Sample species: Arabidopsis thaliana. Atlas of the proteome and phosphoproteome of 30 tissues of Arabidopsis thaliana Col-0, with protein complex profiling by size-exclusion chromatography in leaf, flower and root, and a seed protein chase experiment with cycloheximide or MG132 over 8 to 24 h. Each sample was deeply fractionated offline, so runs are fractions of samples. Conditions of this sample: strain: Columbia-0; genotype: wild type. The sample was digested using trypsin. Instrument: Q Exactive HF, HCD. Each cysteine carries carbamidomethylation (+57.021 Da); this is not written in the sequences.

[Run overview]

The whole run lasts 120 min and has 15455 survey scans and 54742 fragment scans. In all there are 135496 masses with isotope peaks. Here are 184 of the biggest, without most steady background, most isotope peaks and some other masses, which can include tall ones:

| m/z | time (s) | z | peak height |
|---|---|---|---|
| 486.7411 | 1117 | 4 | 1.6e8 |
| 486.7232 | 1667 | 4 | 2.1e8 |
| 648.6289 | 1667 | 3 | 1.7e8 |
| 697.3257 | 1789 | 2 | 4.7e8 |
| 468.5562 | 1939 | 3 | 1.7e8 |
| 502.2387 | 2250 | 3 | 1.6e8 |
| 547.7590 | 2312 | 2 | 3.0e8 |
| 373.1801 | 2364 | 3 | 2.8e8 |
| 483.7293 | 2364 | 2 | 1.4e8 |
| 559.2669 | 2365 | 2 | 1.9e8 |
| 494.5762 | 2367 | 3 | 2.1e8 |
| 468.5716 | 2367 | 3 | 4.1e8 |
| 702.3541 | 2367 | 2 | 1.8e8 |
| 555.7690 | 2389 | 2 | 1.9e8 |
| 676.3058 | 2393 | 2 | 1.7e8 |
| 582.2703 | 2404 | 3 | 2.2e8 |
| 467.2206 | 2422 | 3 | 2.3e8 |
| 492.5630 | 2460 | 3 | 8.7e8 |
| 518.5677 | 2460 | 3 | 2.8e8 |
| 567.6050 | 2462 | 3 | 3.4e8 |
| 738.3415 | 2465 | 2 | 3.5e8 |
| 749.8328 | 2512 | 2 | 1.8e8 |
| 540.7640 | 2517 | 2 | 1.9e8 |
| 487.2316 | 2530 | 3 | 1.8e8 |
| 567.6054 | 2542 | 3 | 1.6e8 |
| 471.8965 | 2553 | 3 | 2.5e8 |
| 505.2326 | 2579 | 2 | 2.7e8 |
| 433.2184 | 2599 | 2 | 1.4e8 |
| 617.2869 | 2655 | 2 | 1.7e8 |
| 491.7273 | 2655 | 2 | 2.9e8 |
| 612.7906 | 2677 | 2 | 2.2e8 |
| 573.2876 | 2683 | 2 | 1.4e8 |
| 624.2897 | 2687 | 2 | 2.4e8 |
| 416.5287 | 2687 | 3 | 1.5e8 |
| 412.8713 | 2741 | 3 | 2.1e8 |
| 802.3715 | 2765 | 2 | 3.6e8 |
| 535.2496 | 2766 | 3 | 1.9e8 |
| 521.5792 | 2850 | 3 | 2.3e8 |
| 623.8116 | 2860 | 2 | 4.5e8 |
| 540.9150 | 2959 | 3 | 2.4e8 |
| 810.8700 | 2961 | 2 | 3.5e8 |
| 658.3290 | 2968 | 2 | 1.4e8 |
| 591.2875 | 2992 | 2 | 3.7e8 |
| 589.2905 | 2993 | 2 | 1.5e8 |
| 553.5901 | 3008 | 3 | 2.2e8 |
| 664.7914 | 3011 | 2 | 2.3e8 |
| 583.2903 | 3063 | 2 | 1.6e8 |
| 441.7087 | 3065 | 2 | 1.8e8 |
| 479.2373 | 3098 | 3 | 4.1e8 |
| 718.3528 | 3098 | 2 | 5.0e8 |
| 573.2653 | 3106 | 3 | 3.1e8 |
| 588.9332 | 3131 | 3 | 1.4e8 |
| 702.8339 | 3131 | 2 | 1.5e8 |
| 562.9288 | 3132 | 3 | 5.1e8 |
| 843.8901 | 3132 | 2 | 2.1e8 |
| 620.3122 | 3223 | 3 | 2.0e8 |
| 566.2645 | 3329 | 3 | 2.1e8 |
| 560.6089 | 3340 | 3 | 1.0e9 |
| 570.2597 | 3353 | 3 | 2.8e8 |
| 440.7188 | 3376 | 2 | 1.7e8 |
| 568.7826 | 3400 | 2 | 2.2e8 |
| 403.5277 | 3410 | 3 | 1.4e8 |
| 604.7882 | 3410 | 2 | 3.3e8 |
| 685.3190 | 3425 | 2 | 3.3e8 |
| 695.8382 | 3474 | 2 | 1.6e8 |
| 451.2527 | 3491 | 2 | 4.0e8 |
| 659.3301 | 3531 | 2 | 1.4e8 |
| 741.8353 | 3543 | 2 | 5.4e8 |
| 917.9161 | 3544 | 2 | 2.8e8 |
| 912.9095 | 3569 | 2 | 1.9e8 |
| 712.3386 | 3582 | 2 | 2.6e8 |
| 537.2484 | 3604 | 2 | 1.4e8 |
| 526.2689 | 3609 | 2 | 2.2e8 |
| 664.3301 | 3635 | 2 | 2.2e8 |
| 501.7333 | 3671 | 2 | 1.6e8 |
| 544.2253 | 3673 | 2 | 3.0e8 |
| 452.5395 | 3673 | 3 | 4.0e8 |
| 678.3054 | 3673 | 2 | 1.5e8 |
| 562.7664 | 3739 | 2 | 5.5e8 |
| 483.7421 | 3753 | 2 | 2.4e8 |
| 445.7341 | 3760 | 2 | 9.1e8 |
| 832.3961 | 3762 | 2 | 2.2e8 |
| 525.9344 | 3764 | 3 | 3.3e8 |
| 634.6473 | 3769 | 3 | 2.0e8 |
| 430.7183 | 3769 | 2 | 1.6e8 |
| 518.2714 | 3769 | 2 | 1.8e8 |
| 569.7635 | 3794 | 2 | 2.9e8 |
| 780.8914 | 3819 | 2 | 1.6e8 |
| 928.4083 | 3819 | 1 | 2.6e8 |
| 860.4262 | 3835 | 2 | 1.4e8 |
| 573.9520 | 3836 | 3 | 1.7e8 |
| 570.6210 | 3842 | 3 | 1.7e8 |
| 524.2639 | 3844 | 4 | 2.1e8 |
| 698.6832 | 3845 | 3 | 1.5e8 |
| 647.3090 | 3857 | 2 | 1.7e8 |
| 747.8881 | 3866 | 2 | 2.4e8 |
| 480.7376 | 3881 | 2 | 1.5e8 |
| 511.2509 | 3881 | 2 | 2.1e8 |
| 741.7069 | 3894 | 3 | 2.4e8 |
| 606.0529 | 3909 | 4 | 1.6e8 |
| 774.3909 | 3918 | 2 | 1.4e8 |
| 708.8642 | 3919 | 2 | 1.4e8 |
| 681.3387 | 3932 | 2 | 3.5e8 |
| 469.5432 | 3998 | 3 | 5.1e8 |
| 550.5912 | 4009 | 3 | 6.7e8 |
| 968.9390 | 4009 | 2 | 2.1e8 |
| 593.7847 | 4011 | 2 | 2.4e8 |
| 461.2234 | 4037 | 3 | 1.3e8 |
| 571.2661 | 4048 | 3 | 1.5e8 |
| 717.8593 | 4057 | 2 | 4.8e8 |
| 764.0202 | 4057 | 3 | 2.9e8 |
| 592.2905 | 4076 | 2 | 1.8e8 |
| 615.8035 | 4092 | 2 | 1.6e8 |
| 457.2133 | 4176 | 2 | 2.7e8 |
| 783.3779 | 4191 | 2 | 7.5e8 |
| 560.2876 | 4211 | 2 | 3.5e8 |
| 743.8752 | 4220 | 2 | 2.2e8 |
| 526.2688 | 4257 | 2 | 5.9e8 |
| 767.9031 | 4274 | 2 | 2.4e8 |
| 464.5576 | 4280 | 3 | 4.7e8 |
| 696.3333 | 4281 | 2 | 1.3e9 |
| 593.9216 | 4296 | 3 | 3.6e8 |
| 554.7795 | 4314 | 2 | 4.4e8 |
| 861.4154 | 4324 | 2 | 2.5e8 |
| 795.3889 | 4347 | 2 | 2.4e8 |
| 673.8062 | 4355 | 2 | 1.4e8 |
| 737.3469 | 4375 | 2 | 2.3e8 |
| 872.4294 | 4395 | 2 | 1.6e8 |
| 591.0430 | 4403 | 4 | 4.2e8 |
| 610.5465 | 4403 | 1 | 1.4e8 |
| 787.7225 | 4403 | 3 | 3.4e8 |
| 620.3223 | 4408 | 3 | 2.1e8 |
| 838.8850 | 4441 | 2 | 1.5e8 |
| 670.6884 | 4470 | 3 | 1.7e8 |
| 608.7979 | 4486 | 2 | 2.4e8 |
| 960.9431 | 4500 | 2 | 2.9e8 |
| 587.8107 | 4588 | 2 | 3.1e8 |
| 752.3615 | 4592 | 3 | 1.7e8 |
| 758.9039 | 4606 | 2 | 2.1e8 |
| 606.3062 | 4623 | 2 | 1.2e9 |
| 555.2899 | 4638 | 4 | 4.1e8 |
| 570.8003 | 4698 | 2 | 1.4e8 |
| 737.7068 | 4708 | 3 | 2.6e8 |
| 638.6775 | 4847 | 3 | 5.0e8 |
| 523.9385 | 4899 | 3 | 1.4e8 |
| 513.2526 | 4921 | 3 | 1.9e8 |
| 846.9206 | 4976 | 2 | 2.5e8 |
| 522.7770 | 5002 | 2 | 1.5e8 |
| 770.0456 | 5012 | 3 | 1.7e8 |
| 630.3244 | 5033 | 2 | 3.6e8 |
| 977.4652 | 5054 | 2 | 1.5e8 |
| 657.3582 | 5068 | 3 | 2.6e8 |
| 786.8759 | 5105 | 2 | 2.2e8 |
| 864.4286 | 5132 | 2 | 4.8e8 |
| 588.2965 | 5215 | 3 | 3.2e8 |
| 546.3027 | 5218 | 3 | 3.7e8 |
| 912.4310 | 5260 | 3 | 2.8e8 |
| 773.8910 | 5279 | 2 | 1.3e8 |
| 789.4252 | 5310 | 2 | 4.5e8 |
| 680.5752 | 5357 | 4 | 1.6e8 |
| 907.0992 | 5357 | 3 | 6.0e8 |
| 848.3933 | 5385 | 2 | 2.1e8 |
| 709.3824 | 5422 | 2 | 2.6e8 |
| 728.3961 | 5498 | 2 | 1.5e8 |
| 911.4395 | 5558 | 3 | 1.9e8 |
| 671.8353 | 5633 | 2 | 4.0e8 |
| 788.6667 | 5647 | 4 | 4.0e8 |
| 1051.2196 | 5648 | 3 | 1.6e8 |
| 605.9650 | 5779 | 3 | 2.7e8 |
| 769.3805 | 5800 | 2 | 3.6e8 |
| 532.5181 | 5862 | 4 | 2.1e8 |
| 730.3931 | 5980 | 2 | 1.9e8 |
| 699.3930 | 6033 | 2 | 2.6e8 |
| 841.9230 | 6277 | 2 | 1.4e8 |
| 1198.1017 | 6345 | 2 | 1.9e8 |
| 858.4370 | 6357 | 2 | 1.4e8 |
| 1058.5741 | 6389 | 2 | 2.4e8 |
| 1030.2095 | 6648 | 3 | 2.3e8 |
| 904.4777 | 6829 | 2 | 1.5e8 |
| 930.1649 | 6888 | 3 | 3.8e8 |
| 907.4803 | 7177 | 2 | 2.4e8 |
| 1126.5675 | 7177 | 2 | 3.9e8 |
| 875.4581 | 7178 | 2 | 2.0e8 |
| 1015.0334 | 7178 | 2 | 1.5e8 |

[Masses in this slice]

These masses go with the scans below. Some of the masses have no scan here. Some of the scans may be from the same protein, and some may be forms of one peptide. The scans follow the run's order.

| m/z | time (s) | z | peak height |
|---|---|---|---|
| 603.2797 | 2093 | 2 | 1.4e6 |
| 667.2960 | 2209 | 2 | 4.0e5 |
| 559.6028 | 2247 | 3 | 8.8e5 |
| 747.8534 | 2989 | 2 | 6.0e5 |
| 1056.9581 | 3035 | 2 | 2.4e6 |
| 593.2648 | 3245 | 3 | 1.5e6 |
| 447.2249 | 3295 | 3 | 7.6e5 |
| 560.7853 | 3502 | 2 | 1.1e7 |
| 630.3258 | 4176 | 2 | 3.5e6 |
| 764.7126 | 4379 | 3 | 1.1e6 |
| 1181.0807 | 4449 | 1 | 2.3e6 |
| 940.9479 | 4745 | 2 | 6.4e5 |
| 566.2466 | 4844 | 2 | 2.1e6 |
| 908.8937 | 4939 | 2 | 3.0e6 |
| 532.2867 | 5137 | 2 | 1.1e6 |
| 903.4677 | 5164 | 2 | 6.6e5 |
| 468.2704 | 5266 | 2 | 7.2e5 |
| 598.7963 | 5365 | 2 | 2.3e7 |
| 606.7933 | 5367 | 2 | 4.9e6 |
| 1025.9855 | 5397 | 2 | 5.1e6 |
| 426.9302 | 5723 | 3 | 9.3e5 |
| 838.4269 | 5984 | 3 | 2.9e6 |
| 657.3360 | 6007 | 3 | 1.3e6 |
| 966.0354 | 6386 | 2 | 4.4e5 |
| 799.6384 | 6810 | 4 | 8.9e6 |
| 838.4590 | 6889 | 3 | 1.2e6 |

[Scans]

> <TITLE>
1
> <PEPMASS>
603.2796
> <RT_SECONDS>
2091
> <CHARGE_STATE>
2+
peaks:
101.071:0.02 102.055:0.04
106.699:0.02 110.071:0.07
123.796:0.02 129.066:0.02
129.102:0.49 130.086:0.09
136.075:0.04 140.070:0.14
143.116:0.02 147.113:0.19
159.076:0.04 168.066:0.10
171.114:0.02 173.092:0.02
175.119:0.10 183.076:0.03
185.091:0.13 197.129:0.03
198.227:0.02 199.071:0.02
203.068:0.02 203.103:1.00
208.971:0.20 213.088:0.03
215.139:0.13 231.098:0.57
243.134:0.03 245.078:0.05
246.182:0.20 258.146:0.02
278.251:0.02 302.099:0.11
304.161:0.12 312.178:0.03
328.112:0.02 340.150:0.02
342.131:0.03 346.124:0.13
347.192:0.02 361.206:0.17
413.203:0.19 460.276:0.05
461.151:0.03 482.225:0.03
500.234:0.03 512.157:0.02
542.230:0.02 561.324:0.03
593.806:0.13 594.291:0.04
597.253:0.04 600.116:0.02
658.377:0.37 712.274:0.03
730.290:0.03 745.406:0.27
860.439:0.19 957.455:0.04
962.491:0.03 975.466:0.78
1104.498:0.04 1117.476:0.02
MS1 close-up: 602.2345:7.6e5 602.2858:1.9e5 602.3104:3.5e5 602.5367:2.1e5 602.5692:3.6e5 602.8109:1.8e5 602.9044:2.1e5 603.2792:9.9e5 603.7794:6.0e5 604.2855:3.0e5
Rank 1: TEDDSPTVDVK - confident
From: folate gamma-glutamyl hydrolase (AT9943_LOCUS5850, A0A7G2E3Y8)
Matched peaks: 147.113 y1, 246.182 y2, 361.206 y3, 460.276 y4, 561.324 y5, 658.377 y6, 745.406 y7, 860.439 y8, 975.466 y9, 1104.498 y10, 231.098 b2, 346.124 b3, 461.151 b4, 129.102 y1-H2O, 130.086 y1-NH3, 957.455 y9-H2O, 213.088 b2-H2O, 328.112 b3-H2O, 203.103 a2, 185.091 internal-SP, 203.068 internal-DS, 245.078 internal-ED, 413.203 internal-PTVD, 102.055 immonium E

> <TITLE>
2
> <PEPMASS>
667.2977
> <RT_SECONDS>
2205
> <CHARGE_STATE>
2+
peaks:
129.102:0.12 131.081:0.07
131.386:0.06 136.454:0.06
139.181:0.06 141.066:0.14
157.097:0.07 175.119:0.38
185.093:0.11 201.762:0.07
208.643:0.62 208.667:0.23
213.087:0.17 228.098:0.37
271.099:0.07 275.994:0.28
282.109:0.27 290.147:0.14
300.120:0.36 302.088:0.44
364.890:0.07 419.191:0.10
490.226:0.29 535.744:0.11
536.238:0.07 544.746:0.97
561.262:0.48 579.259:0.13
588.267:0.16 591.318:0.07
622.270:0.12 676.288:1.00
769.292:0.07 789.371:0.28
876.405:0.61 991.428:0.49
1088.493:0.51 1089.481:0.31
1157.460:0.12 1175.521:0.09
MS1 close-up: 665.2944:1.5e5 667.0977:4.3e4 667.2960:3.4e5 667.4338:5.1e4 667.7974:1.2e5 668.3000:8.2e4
Rank 1: GTSPDSIDAAEDR - confident
From: Carbamoyl phosphate synthase arginine-specific large chain, chloroplastic (CARB, Q42601)
Matched peaks: 175.119 y1, 290.147 y2, 419.191 y3, 490.226 y4, 561.262 y5, 676.288 y6, 789.371 y7, 876.405 y8, 991.428 y9, 1088.493 y10, 544.746 y10++, 1175.521 y11, 588.267 y11++, 535.744 y10-H2O++, 536.238 y10-NH3++, 579.259 y11-H2O++, 141.066 b2-H2O, 228.098 b3-H2O, 131.081 a2, 157.097 internal-SP-CO, 185.093 internal-SP, 213.087 internal-PD, 282.109 internal-SPD-H2O, 300.120 internal-SPD

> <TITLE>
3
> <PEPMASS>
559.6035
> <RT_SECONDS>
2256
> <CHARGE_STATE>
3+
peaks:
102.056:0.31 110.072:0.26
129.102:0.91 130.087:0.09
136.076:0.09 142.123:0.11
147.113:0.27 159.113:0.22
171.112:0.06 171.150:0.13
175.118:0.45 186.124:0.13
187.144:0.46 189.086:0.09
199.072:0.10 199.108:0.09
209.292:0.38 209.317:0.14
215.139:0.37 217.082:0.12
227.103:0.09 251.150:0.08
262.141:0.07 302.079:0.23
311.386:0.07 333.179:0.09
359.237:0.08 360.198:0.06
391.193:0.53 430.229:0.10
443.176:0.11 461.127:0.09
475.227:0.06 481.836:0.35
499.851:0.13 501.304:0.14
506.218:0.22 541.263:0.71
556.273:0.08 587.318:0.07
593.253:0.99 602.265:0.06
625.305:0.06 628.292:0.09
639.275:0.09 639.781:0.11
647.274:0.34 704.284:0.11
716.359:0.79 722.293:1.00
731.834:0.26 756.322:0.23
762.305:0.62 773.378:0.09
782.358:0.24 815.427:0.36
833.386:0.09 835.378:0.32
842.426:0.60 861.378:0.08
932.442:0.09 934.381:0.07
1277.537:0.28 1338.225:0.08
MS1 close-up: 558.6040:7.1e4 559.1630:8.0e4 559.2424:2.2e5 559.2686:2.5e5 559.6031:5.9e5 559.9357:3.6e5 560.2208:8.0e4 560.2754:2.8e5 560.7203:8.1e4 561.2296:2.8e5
Rank 1: ITGKPESEIESDTDR - confident
From: Protein-lysine N-methyltransferase AT9943_LOCUS4789 (AT9943_LOCUS4789, A0A7G2E4J1)
Matched peaks: 175.118 y1, 391.193 y3, 506.218 y4, 593.253 y5, 722.293 y6, 835.378 y7, 1277.537 y11, 639.275 y11++, 731.834 y13++, 782.358 y14++, 215.139 b2, 842.426 b8, 704.284 y6-H2O, 187.144 a2, 443.176 internal-PESE, 102.056 immonium E, 639.781 y11++ isotope

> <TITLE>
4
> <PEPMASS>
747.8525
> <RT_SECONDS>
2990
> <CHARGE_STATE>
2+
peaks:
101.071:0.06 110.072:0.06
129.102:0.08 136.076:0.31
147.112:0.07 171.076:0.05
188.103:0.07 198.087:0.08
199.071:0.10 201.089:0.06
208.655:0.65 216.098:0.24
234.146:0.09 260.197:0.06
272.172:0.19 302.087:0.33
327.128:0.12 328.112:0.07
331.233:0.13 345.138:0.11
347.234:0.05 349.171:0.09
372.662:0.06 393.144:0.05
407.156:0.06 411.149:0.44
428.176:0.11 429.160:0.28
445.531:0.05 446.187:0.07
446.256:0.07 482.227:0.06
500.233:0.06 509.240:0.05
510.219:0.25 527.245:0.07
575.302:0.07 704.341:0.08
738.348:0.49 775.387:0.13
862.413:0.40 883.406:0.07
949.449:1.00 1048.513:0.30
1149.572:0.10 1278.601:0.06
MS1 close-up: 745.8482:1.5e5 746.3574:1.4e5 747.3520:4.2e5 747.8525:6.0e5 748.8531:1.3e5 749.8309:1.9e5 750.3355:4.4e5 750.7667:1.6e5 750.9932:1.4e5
Rank 1: QSETVSSAEEDALK with an M+1 precursor - confident
From: Zinc finger CCCH domain-containing protein 17 (At2g02160, Q9ZUM0)
Matched peaks: 147.112 y1, 260.197 y2, 331.233 y3, 446.256 y4, 575.302 y5, 704.341 y6, 775.387 y7, 862.413 y8, 949.449 y9, 1048.513 y10, 1149.572 y11, 1278.601 y12, 216.098 b2, 345.138 b3, 446.187 b4, 129.102 y1-H2O, 198.087 b2-H2O, 199.071 b2-NH3, 327.128 b3-H2O, 328.112 b3-NH3, 428.176 b4-H2O, 429.160 b4-NH3, 527.245 b5-H2O, 101.071 a1, 188.103 a2, 738.348 parent-H2O++, 201.089 internal-AE

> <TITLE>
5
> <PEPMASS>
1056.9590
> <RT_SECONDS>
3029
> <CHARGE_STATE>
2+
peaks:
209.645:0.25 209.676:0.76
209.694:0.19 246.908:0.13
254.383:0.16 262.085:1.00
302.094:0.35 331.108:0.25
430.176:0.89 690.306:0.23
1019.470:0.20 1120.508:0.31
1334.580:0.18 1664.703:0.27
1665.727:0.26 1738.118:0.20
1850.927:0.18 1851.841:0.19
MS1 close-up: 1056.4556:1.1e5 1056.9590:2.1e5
Rank 1: NM(+15.99)SVSENDVTTEVNDQADK with an M+1 precursor - fairly confident
From: Protein-lysine N-methyltransferase AT9943_LOCUS4789 (AT9943_LOCUS4789, A0A7G2E4J1)
Matched peaks: 690.306 y6, 1019.470 y9, 1120.508 y10, 1334.580 y12, 1664.703 y15, 262.085 b2, 331.108 b3-H2O, 430.176 b4-H2O

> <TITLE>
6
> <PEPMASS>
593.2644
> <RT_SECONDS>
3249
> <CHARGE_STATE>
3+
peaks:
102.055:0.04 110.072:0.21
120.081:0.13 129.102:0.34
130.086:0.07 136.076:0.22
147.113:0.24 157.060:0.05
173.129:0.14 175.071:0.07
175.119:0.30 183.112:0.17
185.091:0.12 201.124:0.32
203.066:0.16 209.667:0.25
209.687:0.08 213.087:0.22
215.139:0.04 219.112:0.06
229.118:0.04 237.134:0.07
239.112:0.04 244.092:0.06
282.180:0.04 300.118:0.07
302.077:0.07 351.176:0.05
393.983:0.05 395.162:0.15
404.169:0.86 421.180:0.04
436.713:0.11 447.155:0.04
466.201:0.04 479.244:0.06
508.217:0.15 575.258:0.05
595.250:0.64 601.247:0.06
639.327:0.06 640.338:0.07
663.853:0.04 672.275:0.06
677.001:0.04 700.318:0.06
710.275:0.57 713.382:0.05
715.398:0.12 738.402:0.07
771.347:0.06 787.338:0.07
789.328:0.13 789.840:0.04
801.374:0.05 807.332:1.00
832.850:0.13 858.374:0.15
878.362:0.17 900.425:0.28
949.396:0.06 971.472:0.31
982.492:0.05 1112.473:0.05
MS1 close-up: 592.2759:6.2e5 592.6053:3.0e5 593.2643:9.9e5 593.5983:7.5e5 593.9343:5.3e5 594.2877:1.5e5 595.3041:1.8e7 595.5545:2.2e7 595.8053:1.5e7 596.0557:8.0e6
Rank 1: LSVGGHDYAAPDSSMDR - confident
From: Zinc finger CCCH domain-containing protein 17 (At2g02160, Q9ZUM0)
Matched peaks: 175.119 y1, 421.180 y3, 508.217 y4, 595.250 y5, 710.275 y6, 807.332 y7, 404.169 y7++, 878.362 y8, 949.396 y9, 1112.473 y10, 789.328 y15++, 832.850 y16++, 201.124 b2, 900.425 b9, 971.472 b10, 395.162 y7-H2O++, 466.201 y9-H2O++, 183.112 b2-H2O, 282.180 b3-H2O, 173.129 a2, 157.060 internal-SS-H2O, 175.071 internal-SS, 185.091 internal-PD-CO, 203.066 internal-DS, 213.087 internal-PD, 300.118 internal-PDS, 351.176 internal-VGGH, 110.072 immonium H, 136.076 immonium Y

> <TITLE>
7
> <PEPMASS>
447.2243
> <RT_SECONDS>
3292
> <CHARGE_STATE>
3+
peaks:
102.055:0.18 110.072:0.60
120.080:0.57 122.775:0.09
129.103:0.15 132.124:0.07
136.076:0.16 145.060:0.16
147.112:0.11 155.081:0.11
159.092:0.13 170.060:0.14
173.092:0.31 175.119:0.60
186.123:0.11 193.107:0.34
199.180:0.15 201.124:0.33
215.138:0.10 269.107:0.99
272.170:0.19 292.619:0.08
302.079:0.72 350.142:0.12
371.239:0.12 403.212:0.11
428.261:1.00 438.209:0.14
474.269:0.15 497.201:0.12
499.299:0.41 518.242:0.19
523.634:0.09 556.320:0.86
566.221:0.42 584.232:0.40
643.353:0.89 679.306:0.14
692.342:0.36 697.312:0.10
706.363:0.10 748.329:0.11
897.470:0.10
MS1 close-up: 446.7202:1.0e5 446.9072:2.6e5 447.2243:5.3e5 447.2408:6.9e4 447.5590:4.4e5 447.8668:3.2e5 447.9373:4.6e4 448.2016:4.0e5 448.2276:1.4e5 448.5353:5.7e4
Rank 1: HMPMSLSGAGPVR - confident
From: Carbamoyl phosphate synthase arginine-specific large chain, chloroplastic (CARB, Q42601)
Matched peaks: 175.119 y1, 371.239 y3, 186.123 y3++, 428.261 y4, 499.299 y5, 556.320 y6, 643.353 y7, 269.107 b2, 497.201 b4, 584.232 b5, 292.619 b5++, 697.312 b6, 566.221 b5-H2O, 679.306 b6-H2O, 145.060 internal-SG, 155.081 internal-GP, 201.124 internal-SL, 110.072 immonium H

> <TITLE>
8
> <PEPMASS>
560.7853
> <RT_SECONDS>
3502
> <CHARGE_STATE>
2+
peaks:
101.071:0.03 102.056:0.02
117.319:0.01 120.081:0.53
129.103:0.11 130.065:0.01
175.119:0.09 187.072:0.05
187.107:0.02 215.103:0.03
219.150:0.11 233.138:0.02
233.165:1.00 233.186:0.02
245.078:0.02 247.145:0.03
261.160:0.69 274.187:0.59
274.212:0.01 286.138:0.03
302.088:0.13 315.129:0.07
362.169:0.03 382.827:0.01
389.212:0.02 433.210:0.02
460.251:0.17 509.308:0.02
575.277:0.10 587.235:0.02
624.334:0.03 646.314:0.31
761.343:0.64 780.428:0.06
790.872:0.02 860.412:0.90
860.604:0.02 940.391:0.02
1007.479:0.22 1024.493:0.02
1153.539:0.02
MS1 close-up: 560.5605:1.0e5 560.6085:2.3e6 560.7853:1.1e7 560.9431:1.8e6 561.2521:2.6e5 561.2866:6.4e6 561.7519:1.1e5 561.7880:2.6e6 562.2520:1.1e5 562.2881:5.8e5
Rank 1: IFVDADADVR - confident
From: Uridine kinase (AT9943_LOCUS4020, A0A7G2DY67)
Matched peaks: 175.119 y1, 274.187 y2, 389.212 y3, 460.251 y4, 575.277 y5, 646.314 y6, 761.343 y7, 860.412 y8, 1007.479 y9, 261.160 b2, 233.165 a2, 187.072 internal-DA, 187.107 internal-VD-CO, 215.103 internal-VD, 219.150 internal-FV-CO, 247.145 internal-FV, 362.169 internal-FVD, 433.210 internal-FVDA, 120.081 immonium F
Likely interfering peptide: VGEQLEDEGVDSFKK/3 at m/z 560.61, with 286.138 b3, 509.308 y4, 624.334 y5, 780.428 y7, 1024.493 y9, 1153.539 y10

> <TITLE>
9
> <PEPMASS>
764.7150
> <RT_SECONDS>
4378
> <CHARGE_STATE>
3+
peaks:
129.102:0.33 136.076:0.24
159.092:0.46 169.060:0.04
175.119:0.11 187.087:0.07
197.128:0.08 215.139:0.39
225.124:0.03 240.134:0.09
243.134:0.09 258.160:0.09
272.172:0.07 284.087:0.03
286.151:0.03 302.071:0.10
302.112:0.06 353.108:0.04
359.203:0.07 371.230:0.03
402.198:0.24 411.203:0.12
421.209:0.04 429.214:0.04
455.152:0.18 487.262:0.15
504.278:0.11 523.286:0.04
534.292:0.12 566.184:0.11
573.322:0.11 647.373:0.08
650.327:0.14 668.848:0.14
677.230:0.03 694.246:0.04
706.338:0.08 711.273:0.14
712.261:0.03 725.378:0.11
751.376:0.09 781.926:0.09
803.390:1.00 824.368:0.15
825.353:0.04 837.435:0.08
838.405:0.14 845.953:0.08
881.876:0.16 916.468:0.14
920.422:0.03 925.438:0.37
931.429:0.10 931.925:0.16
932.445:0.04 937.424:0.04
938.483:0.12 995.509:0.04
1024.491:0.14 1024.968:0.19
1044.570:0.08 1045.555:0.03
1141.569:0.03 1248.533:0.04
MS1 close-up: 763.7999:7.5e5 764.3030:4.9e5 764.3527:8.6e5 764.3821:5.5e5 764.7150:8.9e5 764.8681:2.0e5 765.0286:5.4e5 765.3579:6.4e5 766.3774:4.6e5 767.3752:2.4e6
Rank 1: EGDNGQQLIYEKLPSDISER with an M+1 precursor - confident
From: Uridine kinase (AT9943_LOCUS4020, A0A7G2DY67)
Matched peaks: 175.119 y1, 504.278 y4, 706.338 y6, 803.390 y7, 402.198 y7++, 916.468 y8, 1044.570 y9, 668.848 y11++, 725.378 y12++, 781.926 y13++, 845.953 y14++, 995.509 y17++, 286.151 y2-H2O, 837.435 y14-NH3++, 169.060 b2-H2O, 284.087 b3-H2O, 455.152 b5-H2O, 711.273 b7-H2O, 712.261 b7-NH3, 371.230 internal-EKL, 421.209 internal-YEK, 534.292 internal-IYEK, 136.076 immonium Y

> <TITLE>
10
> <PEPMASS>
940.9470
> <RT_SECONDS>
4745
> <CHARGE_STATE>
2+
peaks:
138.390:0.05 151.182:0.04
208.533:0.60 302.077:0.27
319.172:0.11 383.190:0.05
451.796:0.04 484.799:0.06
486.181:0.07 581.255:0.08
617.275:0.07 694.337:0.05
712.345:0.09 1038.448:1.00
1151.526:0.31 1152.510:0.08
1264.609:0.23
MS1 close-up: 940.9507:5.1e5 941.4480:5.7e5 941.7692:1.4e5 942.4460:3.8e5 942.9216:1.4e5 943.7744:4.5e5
Rank 1: EASESILLPSESGFDGSR - tentative
From: folate gamma-glutamyl hydrolase (AT9943_LOCUS5850, A0A7G2E3Y8), if the peptide is right
Matched peaks: 319.172 y3, 1038.448 y10, 1151.526 y11, 1264.609 y12, 617.275 b6, 486.181 b5-H2O, 712.345 b7-H2O

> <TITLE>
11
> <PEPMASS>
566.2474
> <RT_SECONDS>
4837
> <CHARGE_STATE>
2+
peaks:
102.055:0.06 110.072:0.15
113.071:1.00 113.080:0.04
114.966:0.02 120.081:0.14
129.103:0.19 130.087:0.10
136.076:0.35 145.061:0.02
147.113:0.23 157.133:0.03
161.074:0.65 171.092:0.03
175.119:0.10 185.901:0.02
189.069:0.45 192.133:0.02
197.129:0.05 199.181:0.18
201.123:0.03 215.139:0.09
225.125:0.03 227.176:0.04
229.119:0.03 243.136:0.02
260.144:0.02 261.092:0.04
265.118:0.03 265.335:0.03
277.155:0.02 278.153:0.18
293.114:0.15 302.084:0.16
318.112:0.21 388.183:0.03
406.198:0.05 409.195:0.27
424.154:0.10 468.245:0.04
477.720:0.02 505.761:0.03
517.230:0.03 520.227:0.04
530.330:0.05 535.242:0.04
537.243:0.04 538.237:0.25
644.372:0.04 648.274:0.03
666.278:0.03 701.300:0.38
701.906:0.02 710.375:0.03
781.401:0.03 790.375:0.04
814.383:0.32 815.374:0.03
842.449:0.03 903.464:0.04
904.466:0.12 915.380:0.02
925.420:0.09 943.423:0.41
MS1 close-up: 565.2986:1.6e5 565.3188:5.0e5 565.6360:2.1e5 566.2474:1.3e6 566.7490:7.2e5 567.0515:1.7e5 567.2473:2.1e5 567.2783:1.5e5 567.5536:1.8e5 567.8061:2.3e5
Rank 1: GMELYEMMK - confident
From: Pentatricopeptide repeat-containing protein At2g17670 (At2g17670, Q84J71)
Matched peaks: 147.113 y1, 278.153 y2, 409.195 y3, 538.237 y4, 701.300 y5, 814.383 y6, 943.423 y7, 189.069 b2, 318.112 b3, 129.103 y1-H2O, 130.087 y1-NH3, 260.144 y2-H2O, 520.227 y4-H2O, 925.420 y7-H2O, 161.074 a2, 215.139 internal-EL-CO, 225.125 internal-EL-H2O, 243.136 internal-EL, 261.092 internal-ME, 265.118 internal-YE-CO, 277.155 internal-LY, 293.114 internal-YE, 388.183 internal-ELY-H2O, 406.198 internal-ELY, 424.154 internal-YEM, 535.242 internal-ELYE, 102.055 immonium E, 136.076 immonium Y

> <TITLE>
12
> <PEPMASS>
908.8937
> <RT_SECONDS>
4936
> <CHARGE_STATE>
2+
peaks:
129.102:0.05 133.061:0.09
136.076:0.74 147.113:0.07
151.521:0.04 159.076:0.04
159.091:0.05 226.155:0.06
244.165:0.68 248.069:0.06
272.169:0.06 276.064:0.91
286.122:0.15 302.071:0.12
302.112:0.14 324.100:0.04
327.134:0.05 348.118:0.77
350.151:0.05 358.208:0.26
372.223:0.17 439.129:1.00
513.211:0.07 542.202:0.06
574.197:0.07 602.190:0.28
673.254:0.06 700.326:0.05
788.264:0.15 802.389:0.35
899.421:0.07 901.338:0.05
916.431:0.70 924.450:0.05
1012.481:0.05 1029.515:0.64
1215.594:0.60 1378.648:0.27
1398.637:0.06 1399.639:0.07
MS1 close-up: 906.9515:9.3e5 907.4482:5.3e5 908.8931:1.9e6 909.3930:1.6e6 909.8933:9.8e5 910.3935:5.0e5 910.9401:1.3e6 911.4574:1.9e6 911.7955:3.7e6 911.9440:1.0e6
Rank 1: DCYYWLNGNCLNPK - confident
From: Zinc finger CCCH domain-containing protein 17 (At2g02160, Q9ZUM0)
Matched peaks: 147.113 y1, 244.165 y2, 358.208 y3, 802.389 y7, 916.431 y8, 1029.515 y9, 1215.594 y10, 1378.648 y11, 276.064 b2, 439.129 b3, 602.190 b4, 788.264 b5, 129.102 y1-H2O, 226.155 y2-H2O, 1012.481 y9-NH3, 248.069 a2, 574.197 a4, 324.100 internal-CY, 327.134 internal-YY, 350.151 internal-YW, 513.211 internal-YYW, 136.076 immonium Y, 159.091 immonium W

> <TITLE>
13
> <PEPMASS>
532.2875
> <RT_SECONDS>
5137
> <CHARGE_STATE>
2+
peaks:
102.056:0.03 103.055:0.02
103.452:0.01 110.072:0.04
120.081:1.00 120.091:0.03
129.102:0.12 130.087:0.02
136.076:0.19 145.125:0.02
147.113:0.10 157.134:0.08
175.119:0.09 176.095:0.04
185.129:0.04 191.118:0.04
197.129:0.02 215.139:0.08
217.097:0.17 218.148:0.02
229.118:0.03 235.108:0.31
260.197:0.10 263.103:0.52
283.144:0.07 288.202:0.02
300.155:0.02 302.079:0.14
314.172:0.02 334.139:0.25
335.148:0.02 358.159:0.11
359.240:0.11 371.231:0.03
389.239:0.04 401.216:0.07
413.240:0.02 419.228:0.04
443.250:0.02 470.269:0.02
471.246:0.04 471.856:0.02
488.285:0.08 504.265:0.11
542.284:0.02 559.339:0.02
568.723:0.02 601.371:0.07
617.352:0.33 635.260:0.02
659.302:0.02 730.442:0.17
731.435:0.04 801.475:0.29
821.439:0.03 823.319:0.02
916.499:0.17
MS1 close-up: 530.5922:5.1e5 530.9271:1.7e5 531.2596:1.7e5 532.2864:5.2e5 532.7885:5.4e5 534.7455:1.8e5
Rank 1: FN(+0.98)AILDELK - confident
From: Carbamoyl phosphate synthase arginine-specific large chain, chloroplastic (CARB, Q42601)
Matched peaks: 147.113 y1, 260.197 y2, 389.239 y3, 504.265 y4, 617.352 y5, 730.442 y6, 801.475 y7, 916.499 y8, 263.103 b2, 334.139 b3, 129.102 y1-H2O, 130.087 y1-NH3, 371.231 y3-H2O, 235.108 a2, 157.134 internal-AI-CO, 185.129 internal-AI, 229.118 internal-LD, 300.155 internal-N(+0.98)AI, 358.159 internal-LDE, 413.240 internal-N(+0.98)AIL, 471.246 internal-ILDE, 102.056 immonium E, 120.081 immonium F

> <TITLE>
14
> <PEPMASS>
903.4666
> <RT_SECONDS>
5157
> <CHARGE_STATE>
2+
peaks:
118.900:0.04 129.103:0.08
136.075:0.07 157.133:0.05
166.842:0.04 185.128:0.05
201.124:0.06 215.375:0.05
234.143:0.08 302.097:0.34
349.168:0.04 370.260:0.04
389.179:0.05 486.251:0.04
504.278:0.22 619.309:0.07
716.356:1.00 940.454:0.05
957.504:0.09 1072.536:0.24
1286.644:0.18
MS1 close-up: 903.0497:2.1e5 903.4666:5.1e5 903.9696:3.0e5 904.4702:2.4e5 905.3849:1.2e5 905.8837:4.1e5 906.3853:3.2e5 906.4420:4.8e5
Rank 1: LSVGYTLDQIPN(+0.98)DITR - fairly confident
From: Carbamoyl phosphate synthase arginine-specific large chain, chloroplastic (CARB, Q42601)
Matched peaks: 504.278 y4, 619.309 y5, 716.356 y6, 957.504 y8, 1072.536 y9, 1286.644 y11, 201.124 b2, 136.075 immonium Y

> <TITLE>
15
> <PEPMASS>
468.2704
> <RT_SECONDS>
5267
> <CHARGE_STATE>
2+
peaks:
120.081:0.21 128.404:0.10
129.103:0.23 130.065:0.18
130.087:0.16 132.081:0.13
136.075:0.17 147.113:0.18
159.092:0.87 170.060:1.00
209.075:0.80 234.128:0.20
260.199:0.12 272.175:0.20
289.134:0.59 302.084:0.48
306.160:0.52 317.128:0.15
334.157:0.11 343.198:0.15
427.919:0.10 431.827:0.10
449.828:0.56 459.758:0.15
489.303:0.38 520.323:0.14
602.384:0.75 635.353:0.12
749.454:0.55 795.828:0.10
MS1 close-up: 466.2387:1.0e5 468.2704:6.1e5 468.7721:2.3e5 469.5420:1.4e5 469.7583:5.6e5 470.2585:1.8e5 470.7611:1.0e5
Rank 1: WFLTQLK - confident
From: Carbamoyl phosphate synthase arginine-specific large chain, chloroplastic (CARB, Q42601)
Matched peaks: 147.113 y1, 260.199 y2, 489.303 y4, 602.384 y5, 749.454 y6, 334.157 b2, 129.103 y1-H2O, 130.087 y1-NH3, 306.160 a2, 459.758 parent-NH3++, 343.198 internal-LTQ, 120.081 immonium F, 159.092 immonium W

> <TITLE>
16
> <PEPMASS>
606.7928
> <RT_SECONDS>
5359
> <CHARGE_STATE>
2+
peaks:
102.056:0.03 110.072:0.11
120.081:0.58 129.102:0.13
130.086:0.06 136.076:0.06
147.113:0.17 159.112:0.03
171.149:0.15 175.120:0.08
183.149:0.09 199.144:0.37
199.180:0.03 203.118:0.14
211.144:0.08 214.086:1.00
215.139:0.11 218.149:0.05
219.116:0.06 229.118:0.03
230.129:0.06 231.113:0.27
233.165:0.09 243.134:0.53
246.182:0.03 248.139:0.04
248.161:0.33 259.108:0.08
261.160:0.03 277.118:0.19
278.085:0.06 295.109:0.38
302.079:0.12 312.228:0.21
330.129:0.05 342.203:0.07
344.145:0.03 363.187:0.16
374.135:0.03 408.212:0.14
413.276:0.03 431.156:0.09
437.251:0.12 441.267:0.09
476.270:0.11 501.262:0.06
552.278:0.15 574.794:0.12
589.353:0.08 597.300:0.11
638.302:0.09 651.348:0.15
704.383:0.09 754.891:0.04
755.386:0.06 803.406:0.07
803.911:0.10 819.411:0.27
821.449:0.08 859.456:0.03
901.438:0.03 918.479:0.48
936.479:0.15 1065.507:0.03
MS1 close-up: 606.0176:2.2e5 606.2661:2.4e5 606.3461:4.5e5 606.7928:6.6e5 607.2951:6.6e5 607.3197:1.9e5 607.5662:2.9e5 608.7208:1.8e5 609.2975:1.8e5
Rank 1: FM(+15.99)VDDILDTK - confident
From: Protein-lysine N-methyltransferase AT9943_LOCUS4789 (AT9943_LOCUS4789, A0A7G2E4J1)
Matched peaks: 147.113 y1, 248.161 y2, 363.187 y3, 476.270 y4, 589.353 y5, 704.383 y6, 819.411 y7, 918.479 y8, 1065.507 y9, 295.109 b2, 129.102 y1-H2O, 130.086 y1-NH3, 901.438 y8-NH3, 231.113 b2-CH4SO, 574.794 parent-CH4SO++, 330.129 internal-VDD, 342.203 internal-DIL, 344.145 internal-DDI, 120.081 immonium F

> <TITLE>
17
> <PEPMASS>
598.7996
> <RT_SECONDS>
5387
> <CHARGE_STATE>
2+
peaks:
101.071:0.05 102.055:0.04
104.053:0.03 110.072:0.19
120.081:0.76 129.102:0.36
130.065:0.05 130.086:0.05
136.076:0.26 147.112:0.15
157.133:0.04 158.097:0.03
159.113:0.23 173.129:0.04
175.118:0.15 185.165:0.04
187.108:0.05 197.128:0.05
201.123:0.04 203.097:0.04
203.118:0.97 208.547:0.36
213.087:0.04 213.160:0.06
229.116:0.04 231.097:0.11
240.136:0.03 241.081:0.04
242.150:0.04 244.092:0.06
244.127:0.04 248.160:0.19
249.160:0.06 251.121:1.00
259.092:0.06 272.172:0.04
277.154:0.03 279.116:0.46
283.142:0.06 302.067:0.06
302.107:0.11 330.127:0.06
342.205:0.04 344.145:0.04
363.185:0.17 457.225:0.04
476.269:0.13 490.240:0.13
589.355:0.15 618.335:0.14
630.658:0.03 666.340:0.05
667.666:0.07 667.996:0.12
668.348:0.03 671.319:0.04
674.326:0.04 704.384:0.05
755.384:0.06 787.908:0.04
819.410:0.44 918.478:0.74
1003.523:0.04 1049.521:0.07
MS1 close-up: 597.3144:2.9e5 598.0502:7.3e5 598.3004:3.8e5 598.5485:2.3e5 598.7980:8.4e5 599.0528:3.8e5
Against scan 16, this peptide measures about 15.99 Da lighter. Recurring here: scan 16's y1, y2, y3, y4, y5, y6, y7 and y8. Shifted by that mass: that scan's b2 to 279.116, y9 to 1049.521.
Rank 1: FMVDDILDTK - confident
From: Protein-lysine N-methyltransferase AT9943_LOCUS4789 (AT9943_LOCUS4789, A0A7G2E4J1)
Matched peaks: 147.112 y1, 248.160 y2, 363.185 y3, 476.269 y4, 589.355 y5, 704.384 y6, 819.410 y7, 918.478 y8, 1049.521 y9, 279.116 b2, 129.102 y1-H2O, 130.086 y1-NH3, 251.121 a2, 201.123 internal-DI-CO, 229.116 internal-DI, 330.127 internal-VDD, 342.205 internal-DIL, 344.145 internal-DDI, 104.053 immonium M, 120.081 immonium F

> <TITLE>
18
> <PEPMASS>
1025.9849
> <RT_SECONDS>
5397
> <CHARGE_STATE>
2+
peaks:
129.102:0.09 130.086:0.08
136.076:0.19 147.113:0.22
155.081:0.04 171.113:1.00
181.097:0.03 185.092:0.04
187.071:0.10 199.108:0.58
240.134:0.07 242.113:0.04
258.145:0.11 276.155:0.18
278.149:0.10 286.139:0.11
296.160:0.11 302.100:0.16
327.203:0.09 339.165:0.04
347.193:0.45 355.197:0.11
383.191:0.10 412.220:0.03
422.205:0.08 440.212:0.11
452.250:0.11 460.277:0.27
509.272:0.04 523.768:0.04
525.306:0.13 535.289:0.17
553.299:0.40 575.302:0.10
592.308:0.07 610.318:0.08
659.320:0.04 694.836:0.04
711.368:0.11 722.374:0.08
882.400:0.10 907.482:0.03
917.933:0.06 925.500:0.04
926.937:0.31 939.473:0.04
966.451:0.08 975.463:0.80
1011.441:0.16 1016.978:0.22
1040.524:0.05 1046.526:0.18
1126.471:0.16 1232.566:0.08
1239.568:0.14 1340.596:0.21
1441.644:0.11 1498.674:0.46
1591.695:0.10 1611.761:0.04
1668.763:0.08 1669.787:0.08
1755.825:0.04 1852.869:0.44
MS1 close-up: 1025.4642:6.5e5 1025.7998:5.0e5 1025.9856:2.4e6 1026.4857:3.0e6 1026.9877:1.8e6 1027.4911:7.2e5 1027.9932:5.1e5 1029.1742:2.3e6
Rank 1: TPPSGIGTTLDECFDIAEK - confident
From: Carbamoyl phosphate synthase arginine-specific large chain, chloroplastic (CARB, Q42601)
Matched peaks: 147.113 y1, 276.155 y2, 347.193 y3, 460.277 y4, 575.302 y5, 722.374 y6, 882.400 y7, 1011.441 y8, 1126.471 y9, 1239.568 y10, 1340.596 y11, 1441.644 y12, 1498.674 y13, 1611.761 y14, 1668.763 y15, 1755.825 y16, 1852.869 y17, 926.937 y17++, 975.463 y18++, 199.108 b2, 296.160 b3, 383.191 b4, 440.212 b5, 553.299 b6, 610.318 b7, 711.368 b8, 925.500 b10, 1040.524 b11, 1591.695 b15, 129.102 y1-H2O, 130.086 y1-NH3, 258.145 y2-H2O, 917.933 y17-H2O++, 966.451 y18-H2O++, 181.097 b2-H2O, 278.149 b3-H2O, 422.205 b5-H2O, 535.289 b6-H2O, 592.308 b7-H2O, 907.482 b10-H2O, 171.113 a2, 355.197 a4, 412.220 a5, 525.306 a6, 1016.978 parent-H2O++, 185.092 internal-PS, 242.113 internal-PSG, 339.165 internal-PPSG, 452.250 internal-PPSGI, 509.272 internal-PPSGIG

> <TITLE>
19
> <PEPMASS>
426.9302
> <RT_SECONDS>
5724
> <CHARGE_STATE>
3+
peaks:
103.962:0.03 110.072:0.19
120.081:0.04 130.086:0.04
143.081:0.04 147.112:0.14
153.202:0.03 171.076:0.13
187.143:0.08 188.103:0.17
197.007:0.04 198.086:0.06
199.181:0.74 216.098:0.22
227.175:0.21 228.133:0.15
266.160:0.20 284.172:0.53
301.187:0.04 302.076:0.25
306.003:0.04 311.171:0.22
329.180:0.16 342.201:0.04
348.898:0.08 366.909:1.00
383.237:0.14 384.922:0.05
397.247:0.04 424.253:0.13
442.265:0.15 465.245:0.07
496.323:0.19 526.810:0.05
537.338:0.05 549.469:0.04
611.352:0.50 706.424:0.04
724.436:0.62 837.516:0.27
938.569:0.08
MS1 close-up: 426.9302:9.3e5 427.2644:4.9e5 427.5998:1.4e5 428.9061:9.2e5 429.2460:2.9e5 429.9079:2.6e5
Rank 1: LLNTLLDLVHK - confident
From: Cullin-3B (CUL3B, Q9C9L0)
Matched peaks: 147.112 y1, 284.172 y2, 383.237 y3, 496.323 y4, 611.352 y5, 724.436 y6, 837.516 y7, 938.569 y8, 526.810 y9++, 227.175 b2, 442.265 b4, 130.086 y1-NH3, 266.160 y2-H2O, 706.424 y6-H2O, 424.253 b4-H2O, 537.338 b5-H2O, 199.181 a2, 188.103 internal-NT-CO, 198.086 internal-NT-H2O, 216.098 internal-NT, 228.133 internal-LN, 311.171 internal-LNT-H2O, 329.180 internal-LNT, 342.201 internal-LLD, 465.245 internal-DLVH, 110.072 immonium H

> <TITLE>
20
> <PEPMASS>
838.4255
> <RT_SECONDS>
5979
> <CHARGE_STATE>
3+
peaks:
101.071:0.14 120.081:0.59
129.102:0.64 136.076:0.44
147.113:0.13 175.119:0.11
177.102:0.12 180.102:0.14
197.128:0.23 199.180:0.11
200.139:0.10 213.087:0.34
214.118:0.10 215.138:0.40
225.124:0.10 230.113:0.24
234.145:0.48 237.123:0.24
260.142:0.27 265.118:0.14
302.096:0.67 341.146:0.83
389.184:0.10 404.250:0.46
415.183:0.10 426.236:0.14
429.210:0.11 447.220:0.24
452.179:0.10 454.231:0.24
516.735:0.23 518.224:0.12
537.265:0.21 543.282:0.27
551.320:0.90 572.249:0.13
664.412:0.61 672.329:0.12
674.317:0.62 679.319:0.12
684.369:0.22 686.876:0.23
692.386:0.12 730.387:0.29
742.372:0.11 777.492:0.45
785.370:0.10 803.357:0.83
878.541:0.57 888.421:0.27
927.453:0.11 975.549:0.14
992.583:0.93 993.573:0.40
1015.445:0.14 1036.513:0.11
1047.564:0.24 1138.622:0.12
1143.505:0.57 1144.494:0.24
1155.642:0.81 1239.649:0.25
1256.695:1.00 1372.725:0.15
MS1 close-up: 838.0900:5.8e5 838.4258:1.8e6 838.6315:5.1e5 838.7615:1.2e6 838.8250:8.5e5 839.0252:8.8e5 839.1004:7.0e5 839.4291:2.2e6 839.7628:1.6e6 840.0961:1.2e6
Rank 1: MKEEGVEPDQITYNTLIFGLSK with an M+1 precursor - confident
From: Pentatricopeptide repeat-containing protein At2g17670 (At2g17670, Q84J71)
Matched peaks: 147.113 y1, 234.145 y2, 404.250 y4, 551.320 y5, 664.412 y6, 777.492 y7, 878.541 y8, 992.583 y9, 1155.642 y10, 1256.695 y11, 260.142 b2, 389.184 b3, 518.224 b4, 674.317 b6, 803.357 b7, 1015.445 b9, 1143.505 b10, 572.249 b10++, 679.319 b12++, 129.102 y1-H2O, 975.549 y9-NH3, 1138.622 y10-NH3, 1239.649 y11-NH3, 197.128 internal-IT-H2O, 213.087 internal-PD, 215.138 internal-IT, 237.123 internal-TY-CO, 265.118 internal-TY, 341.146 internal-PDQ, 415.183 internal-EEGV, 454.231 internal-PDQI, 101.071 immonium Q, 120.081 immonium F, 136.076 immonium Y

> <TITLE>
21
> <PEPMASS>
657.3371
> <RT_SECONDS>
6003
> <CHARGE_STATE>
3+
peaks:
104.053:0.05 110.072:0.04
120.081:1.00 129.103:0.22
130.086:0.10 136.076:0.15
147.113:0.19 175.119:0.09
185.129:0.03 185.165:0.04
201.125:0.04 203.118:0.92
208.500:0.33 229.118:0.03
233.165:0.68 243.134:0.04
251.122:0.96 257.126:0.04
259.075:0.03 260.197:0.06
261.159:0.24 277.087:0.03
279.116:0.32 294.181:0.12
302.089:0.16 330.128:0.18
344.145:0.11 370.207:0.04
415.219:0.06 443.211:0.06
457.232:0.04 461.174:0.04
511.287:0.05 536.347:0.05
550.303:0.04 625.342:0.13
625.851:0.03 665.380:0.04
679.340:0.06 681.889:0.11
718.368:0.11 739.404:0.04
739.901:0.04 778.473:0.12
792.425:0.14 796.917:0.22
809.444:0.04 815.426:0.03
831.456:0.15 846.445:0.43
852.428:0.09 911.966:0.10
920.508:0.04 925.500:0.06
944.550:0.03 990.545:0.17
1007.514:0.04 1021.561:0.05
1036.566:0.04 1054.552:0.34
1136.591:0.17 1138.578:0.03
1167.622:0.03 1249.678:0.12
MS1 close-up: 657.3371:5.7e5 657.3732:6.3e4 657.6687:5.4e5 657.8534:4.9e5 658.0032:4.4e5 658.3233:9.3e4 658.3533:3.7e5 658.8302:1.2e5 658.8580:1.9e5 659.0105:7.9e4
Compared with scan 17, this peptide measures about 773.40 Da heavier. Recurring here: scan 17's b2 and y1. Moved by the same mass: that scan's y2 to 1021.561 (y8 here), y3 to 1136.591 (y9 here), y4 to 1249.678 (y10 here).
Rank 1: FMVDDILDTKLEQQFK - confident
From: Protein-lysine N-methyltransferase AT9943_LOCUS4789 (AT9943_LOCUS4789, A0A7G2E4J1)
Matched peaks: 147.113 y1, 294.181 y2, 550.303 y4, 679.340 y5, 792.425 y6, 1021.561 y8, 511.287 y8++, 1136.591 y9, 1249.678 y10, 625.342 y10++, 681.889 y11++, 739.404 y12++, 796.917 y13++, 846.445 y14++, 911.966 y15++, 279.116 b2, 129.103 y1-H2O, 130.086 y1-NH3, 251.122 a2, 201.125 internal-DI-CO, 229.118 internal-DI, 243.134 internal-LE, 257.126 internal-QQ, 330.128 internal-VDD, 344.145 internal-DDI, 443.211 internal-VDDI, 457.232 internal-DDIL, 104.053 immonium M, 120.081 immonium F, 739.901 y12++ isotope

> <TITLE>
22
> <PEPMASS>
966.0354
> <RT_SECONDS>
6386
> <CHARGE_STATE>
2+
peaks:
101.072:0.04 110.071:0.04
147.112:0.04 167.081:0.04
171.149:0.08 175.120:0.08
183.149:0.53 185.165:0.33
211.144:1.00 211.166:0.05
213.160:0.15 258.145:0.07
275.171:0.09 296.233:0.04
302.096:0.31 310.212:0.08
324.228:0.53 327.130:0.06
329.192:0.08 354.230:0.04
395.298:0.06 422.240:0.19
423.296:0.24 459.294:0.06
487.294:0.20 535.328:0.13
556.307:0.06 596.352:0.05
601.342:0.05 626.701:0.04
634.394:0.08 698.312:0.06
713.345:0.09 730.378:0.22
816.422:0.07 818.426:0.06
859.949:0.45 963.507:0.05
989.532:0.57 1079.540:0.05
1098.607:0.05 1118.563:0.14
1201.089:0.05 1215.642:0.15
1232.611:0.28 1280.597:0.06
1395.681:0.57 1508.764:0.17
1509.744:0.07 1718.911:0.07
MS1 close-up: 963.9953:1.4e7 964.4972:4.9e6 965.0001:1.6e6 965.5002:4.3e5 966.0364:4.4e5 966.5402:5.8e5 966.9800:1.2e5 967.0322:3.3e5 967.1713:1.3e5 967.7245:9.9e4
Rank 1: VIPLIYNEPEEVLFQK - fairly confident
From: folate gamma-glutamyl hydrolase (AT9943_LOCUS5850, A0A7G2E3Y8)
Matched peaks: 147.112 y1, 275.171 y2, 422.240 y3, 535.328 y4, 634.394 y5, 989.532 y8, 1118.563 y9, 1232.611 y10, 1395.681 y11, 1508.764 y12, 1718.911 y14, 859.949 y14++, 213.160 b2, 310.212 b3, 423.296 b4, 258.145 y2-NH3, 185.165 a2, 183.149 internal-IP-CO, 211.144 internal-IP, 324.228 internal-IPL, 487.294 internal-PLIY, 730.378 internal-PLIYNE, 101.072 immonium Q

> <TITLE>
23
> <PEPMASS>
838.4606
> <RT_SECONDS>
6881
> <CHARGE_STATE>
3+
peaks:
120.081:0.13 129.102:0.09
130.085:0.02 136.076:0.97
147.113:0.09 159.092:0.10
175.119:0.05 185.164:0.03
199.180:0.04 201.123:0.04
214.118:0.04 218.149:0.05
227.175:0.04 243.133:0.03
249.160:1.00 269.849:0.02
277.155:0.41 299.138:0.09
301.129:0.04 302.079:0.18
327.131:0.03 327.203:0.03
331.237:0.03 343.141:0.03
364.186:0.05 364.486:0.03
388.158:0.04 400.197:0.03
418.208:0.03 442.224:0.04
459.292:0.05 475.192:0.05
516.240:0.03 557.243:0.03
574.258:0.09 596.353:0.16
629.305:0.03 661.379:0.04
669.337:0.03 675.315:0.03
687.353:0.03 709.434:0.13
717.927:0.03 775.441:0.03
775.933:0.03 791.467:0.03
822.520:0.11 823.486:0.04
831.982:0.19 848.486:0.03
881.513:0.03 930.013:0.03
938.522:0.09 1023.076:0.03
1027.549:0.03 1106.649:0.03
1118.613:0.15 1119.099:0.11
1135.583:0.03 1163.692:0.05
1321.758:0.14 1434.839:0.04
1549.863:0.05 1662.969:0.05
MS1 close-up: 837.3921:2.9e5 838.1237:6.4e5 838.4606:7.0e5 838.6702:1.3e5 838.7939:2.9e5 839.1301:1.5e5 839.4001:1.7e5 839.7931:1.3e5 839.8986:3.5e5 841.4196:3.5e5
Rank 1: YLSSWNVLDLGTGNGLLLHQLAK with an M+1 precursor - confident
From: Protein-lysine N-methyltransferase AT9943_LOCUS4789 (AT9943_LOCUS4789, A0A7G2E4J1)
Matched peaks: 147.113 y1, 218.149 y2, 331.237 y3, 459.292 y4, 596.353 y5, 709.434 y6, 822.520 y7, 1106.649 y10, 1163.692 y11, 1321.758 y13, 661.379 y13++, 1434.839 y14, 717.927 y14++, 1549.863 y15, 775.441 y15++, 1662.969 y16, 831.982 y16++, 881.513 y17++, 938.522 y18++, 1118.613 y21++, 277.155 b2, 364.186 b3, 1027.549 b19++, 129.102 y1-H2O, 130.085 y1-NH3, 201.123 y2-NH3, 930.013 y18-NH3++, 1023.076 y19-NH3++, 249.160 a2, 199.180 internal-LL-CO, 214.118 internal-NV, 227.175 internal-LL, 301.129 internal-WN, 327.203 internal-NVL, 388.158 internal-SWN, 400.197 internal-WNV, 475.192 internal-SSWN, 136.076 immonium Y, 159.092 immonium W

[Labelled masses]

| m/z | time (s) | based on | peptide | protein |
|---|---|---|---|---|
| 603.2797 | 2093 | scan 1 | TEDDSPTVDVK | folate gamma-glutamyl hydrolase (A0A7G2E3Y8) |
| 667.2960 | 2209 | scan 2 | GTSPDSIDAAEDR | CARB |
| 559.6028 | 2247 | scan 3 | ITGKPESEIESDTDR | Protein-lysine N-methyltransferase AT9943_LOCUS4789 (A0A7G2E4J1) |
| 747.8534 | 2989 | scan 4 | QSETVSSAEEDALK with an M+1 precursor | At2g02160 |
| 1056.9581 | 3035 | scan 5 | NM(+15.99)SVSENDVTTEVNDQADK with an M+1 precursor | Protein-lysine N-methyltransferase AT9943_LOCUS4789 (A0A7G2E4J1) |
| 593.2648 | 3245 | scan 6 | LSVGGHDYAAPDSSMDR | At2g02160 |
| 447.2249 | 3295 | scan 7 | HMPMSLSGAGPVR | CARB |
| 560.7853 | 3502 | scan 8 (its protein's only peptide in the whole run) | IFVDADADVR | Uridine kinase (A0A7G2DY67) (rests on one peptide) |
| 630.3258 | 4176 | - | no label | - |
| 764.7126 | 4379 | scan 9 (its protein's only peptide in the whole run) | EGDNGQQLIYEKLPSDISER with an M+1 precursor | Uridine kinase (A0A7G2DY67) (rests on one peptide) |
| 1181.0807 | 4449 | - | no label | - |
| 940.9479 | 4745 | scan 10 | EASESILLPSESGFDGSR (uncertain) | folate gamma-glutamyl hydrolase (A0A7G2E3Y8), if the peptide is right |
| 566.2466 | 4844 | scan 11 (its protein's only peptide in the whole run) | GMELYEMMK | At2g17670 (rests on one peptide) |
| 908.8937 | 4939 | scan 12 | DCYYWLNGNCLNPK | At2g02160 |
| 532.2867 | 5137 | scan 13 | FN(+0.98)AILDELK | CARB |
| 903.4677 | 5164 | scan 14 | LSVGYTLDQIPN(+0.98)DITR | CARB |
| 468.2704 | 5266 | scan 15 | WFLTQLK | CARB |
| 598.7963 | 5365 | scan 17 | FMVDDILDTK | Protein-lysine N-methyltransferase AT9943_LOCUS4789 (A0A7G2E4J1) |
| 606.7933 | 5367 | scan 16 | FM(+15.99)VDDILDTK | Protein-lysine N-methyltransferase AT9943_LOCUS4789 (A0A7G2E4J1) |
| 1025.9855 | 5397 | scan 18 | TPPSGIGTTLDECFDIAEK | CARB |
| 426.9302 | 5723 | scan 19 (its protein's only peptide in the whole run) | LLNTLLDLVHK | CUL3B (rests on one peptide) |
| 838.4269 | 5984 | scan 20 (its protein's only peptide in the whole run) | MKEEGVEPDQITYNTLIFGLSK with an M+1 precursor | At2g17670 (rests on one peptide) |
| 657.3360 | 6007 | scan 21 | FMVDDILDTKLEQQFK | Protein-lysine N-methyltransferase AT9943_LOCUS4789 (A0A7G2E4J1) |
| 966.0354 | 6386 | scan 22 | VIPLIYNEPEEVLFQK | folate gamma-glutamyl hydrolase (A0A7G2E3Y8) |
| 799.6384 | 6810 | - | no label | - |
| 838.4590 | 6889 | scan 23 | YLSSWNVLDLGTGNGLLLHQLAK with an M+1 precursor | Protein-lysine N-methyltransferase AT9943_LOCUS4789 (A0A7G2E4J1) |

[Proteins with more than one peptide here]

- Scans 1 and 22: 2 peptides of folate gamma-glutamyl hydrolase (AT9943_LOCUS5850, A0A7G2E3Y8). These scans cover residues 258-268 and 606-621 of its 859 residues. Scan 10 may belong here too.
- Scans 2, 7, 13, 14, 15 and 18: 6 peptides of Carbamoyl phosphate synthase arginine-specific large chain, chloroplastic (CARB, Q42601). These scans cover residues 234-252, 418-433, 552-558, 751-763, 766-778 and 781-789 of its 1187 residues.
- Scans 3, 5, 16, 17, 21 and 23: 5 peptides of Protein-lysine N-methyltransferase AT9943_LOCUS4789 (AT9943_LOCUS4789, A0A7G2E4J1). These scans cover residues 148-189, 222-237 and 537-551 of its 623 residues.
- Scans 4, 6 and 12: 3 peptides of Zinc finger CCCH domain-containing protein 17 (At2g02160, Q9ZUM0). These scans cover residues 17-30, 65-78 and 379-395 of its 669 residues.
- Scans 8 and 9: 2 peptides of Uridine kinase (AT9943_LOCUS4020, A0A7G2DY67). These scans cover residues 169-178 and 359-378 of its 1042 residues.
- Scans 11 and 20: 2 peptides of Pentatricopeptide repeat-containing protein At2g17670 (At2g17670, Q84J71). These scans cover residues 291-312 and 389-397 of its 463 residues.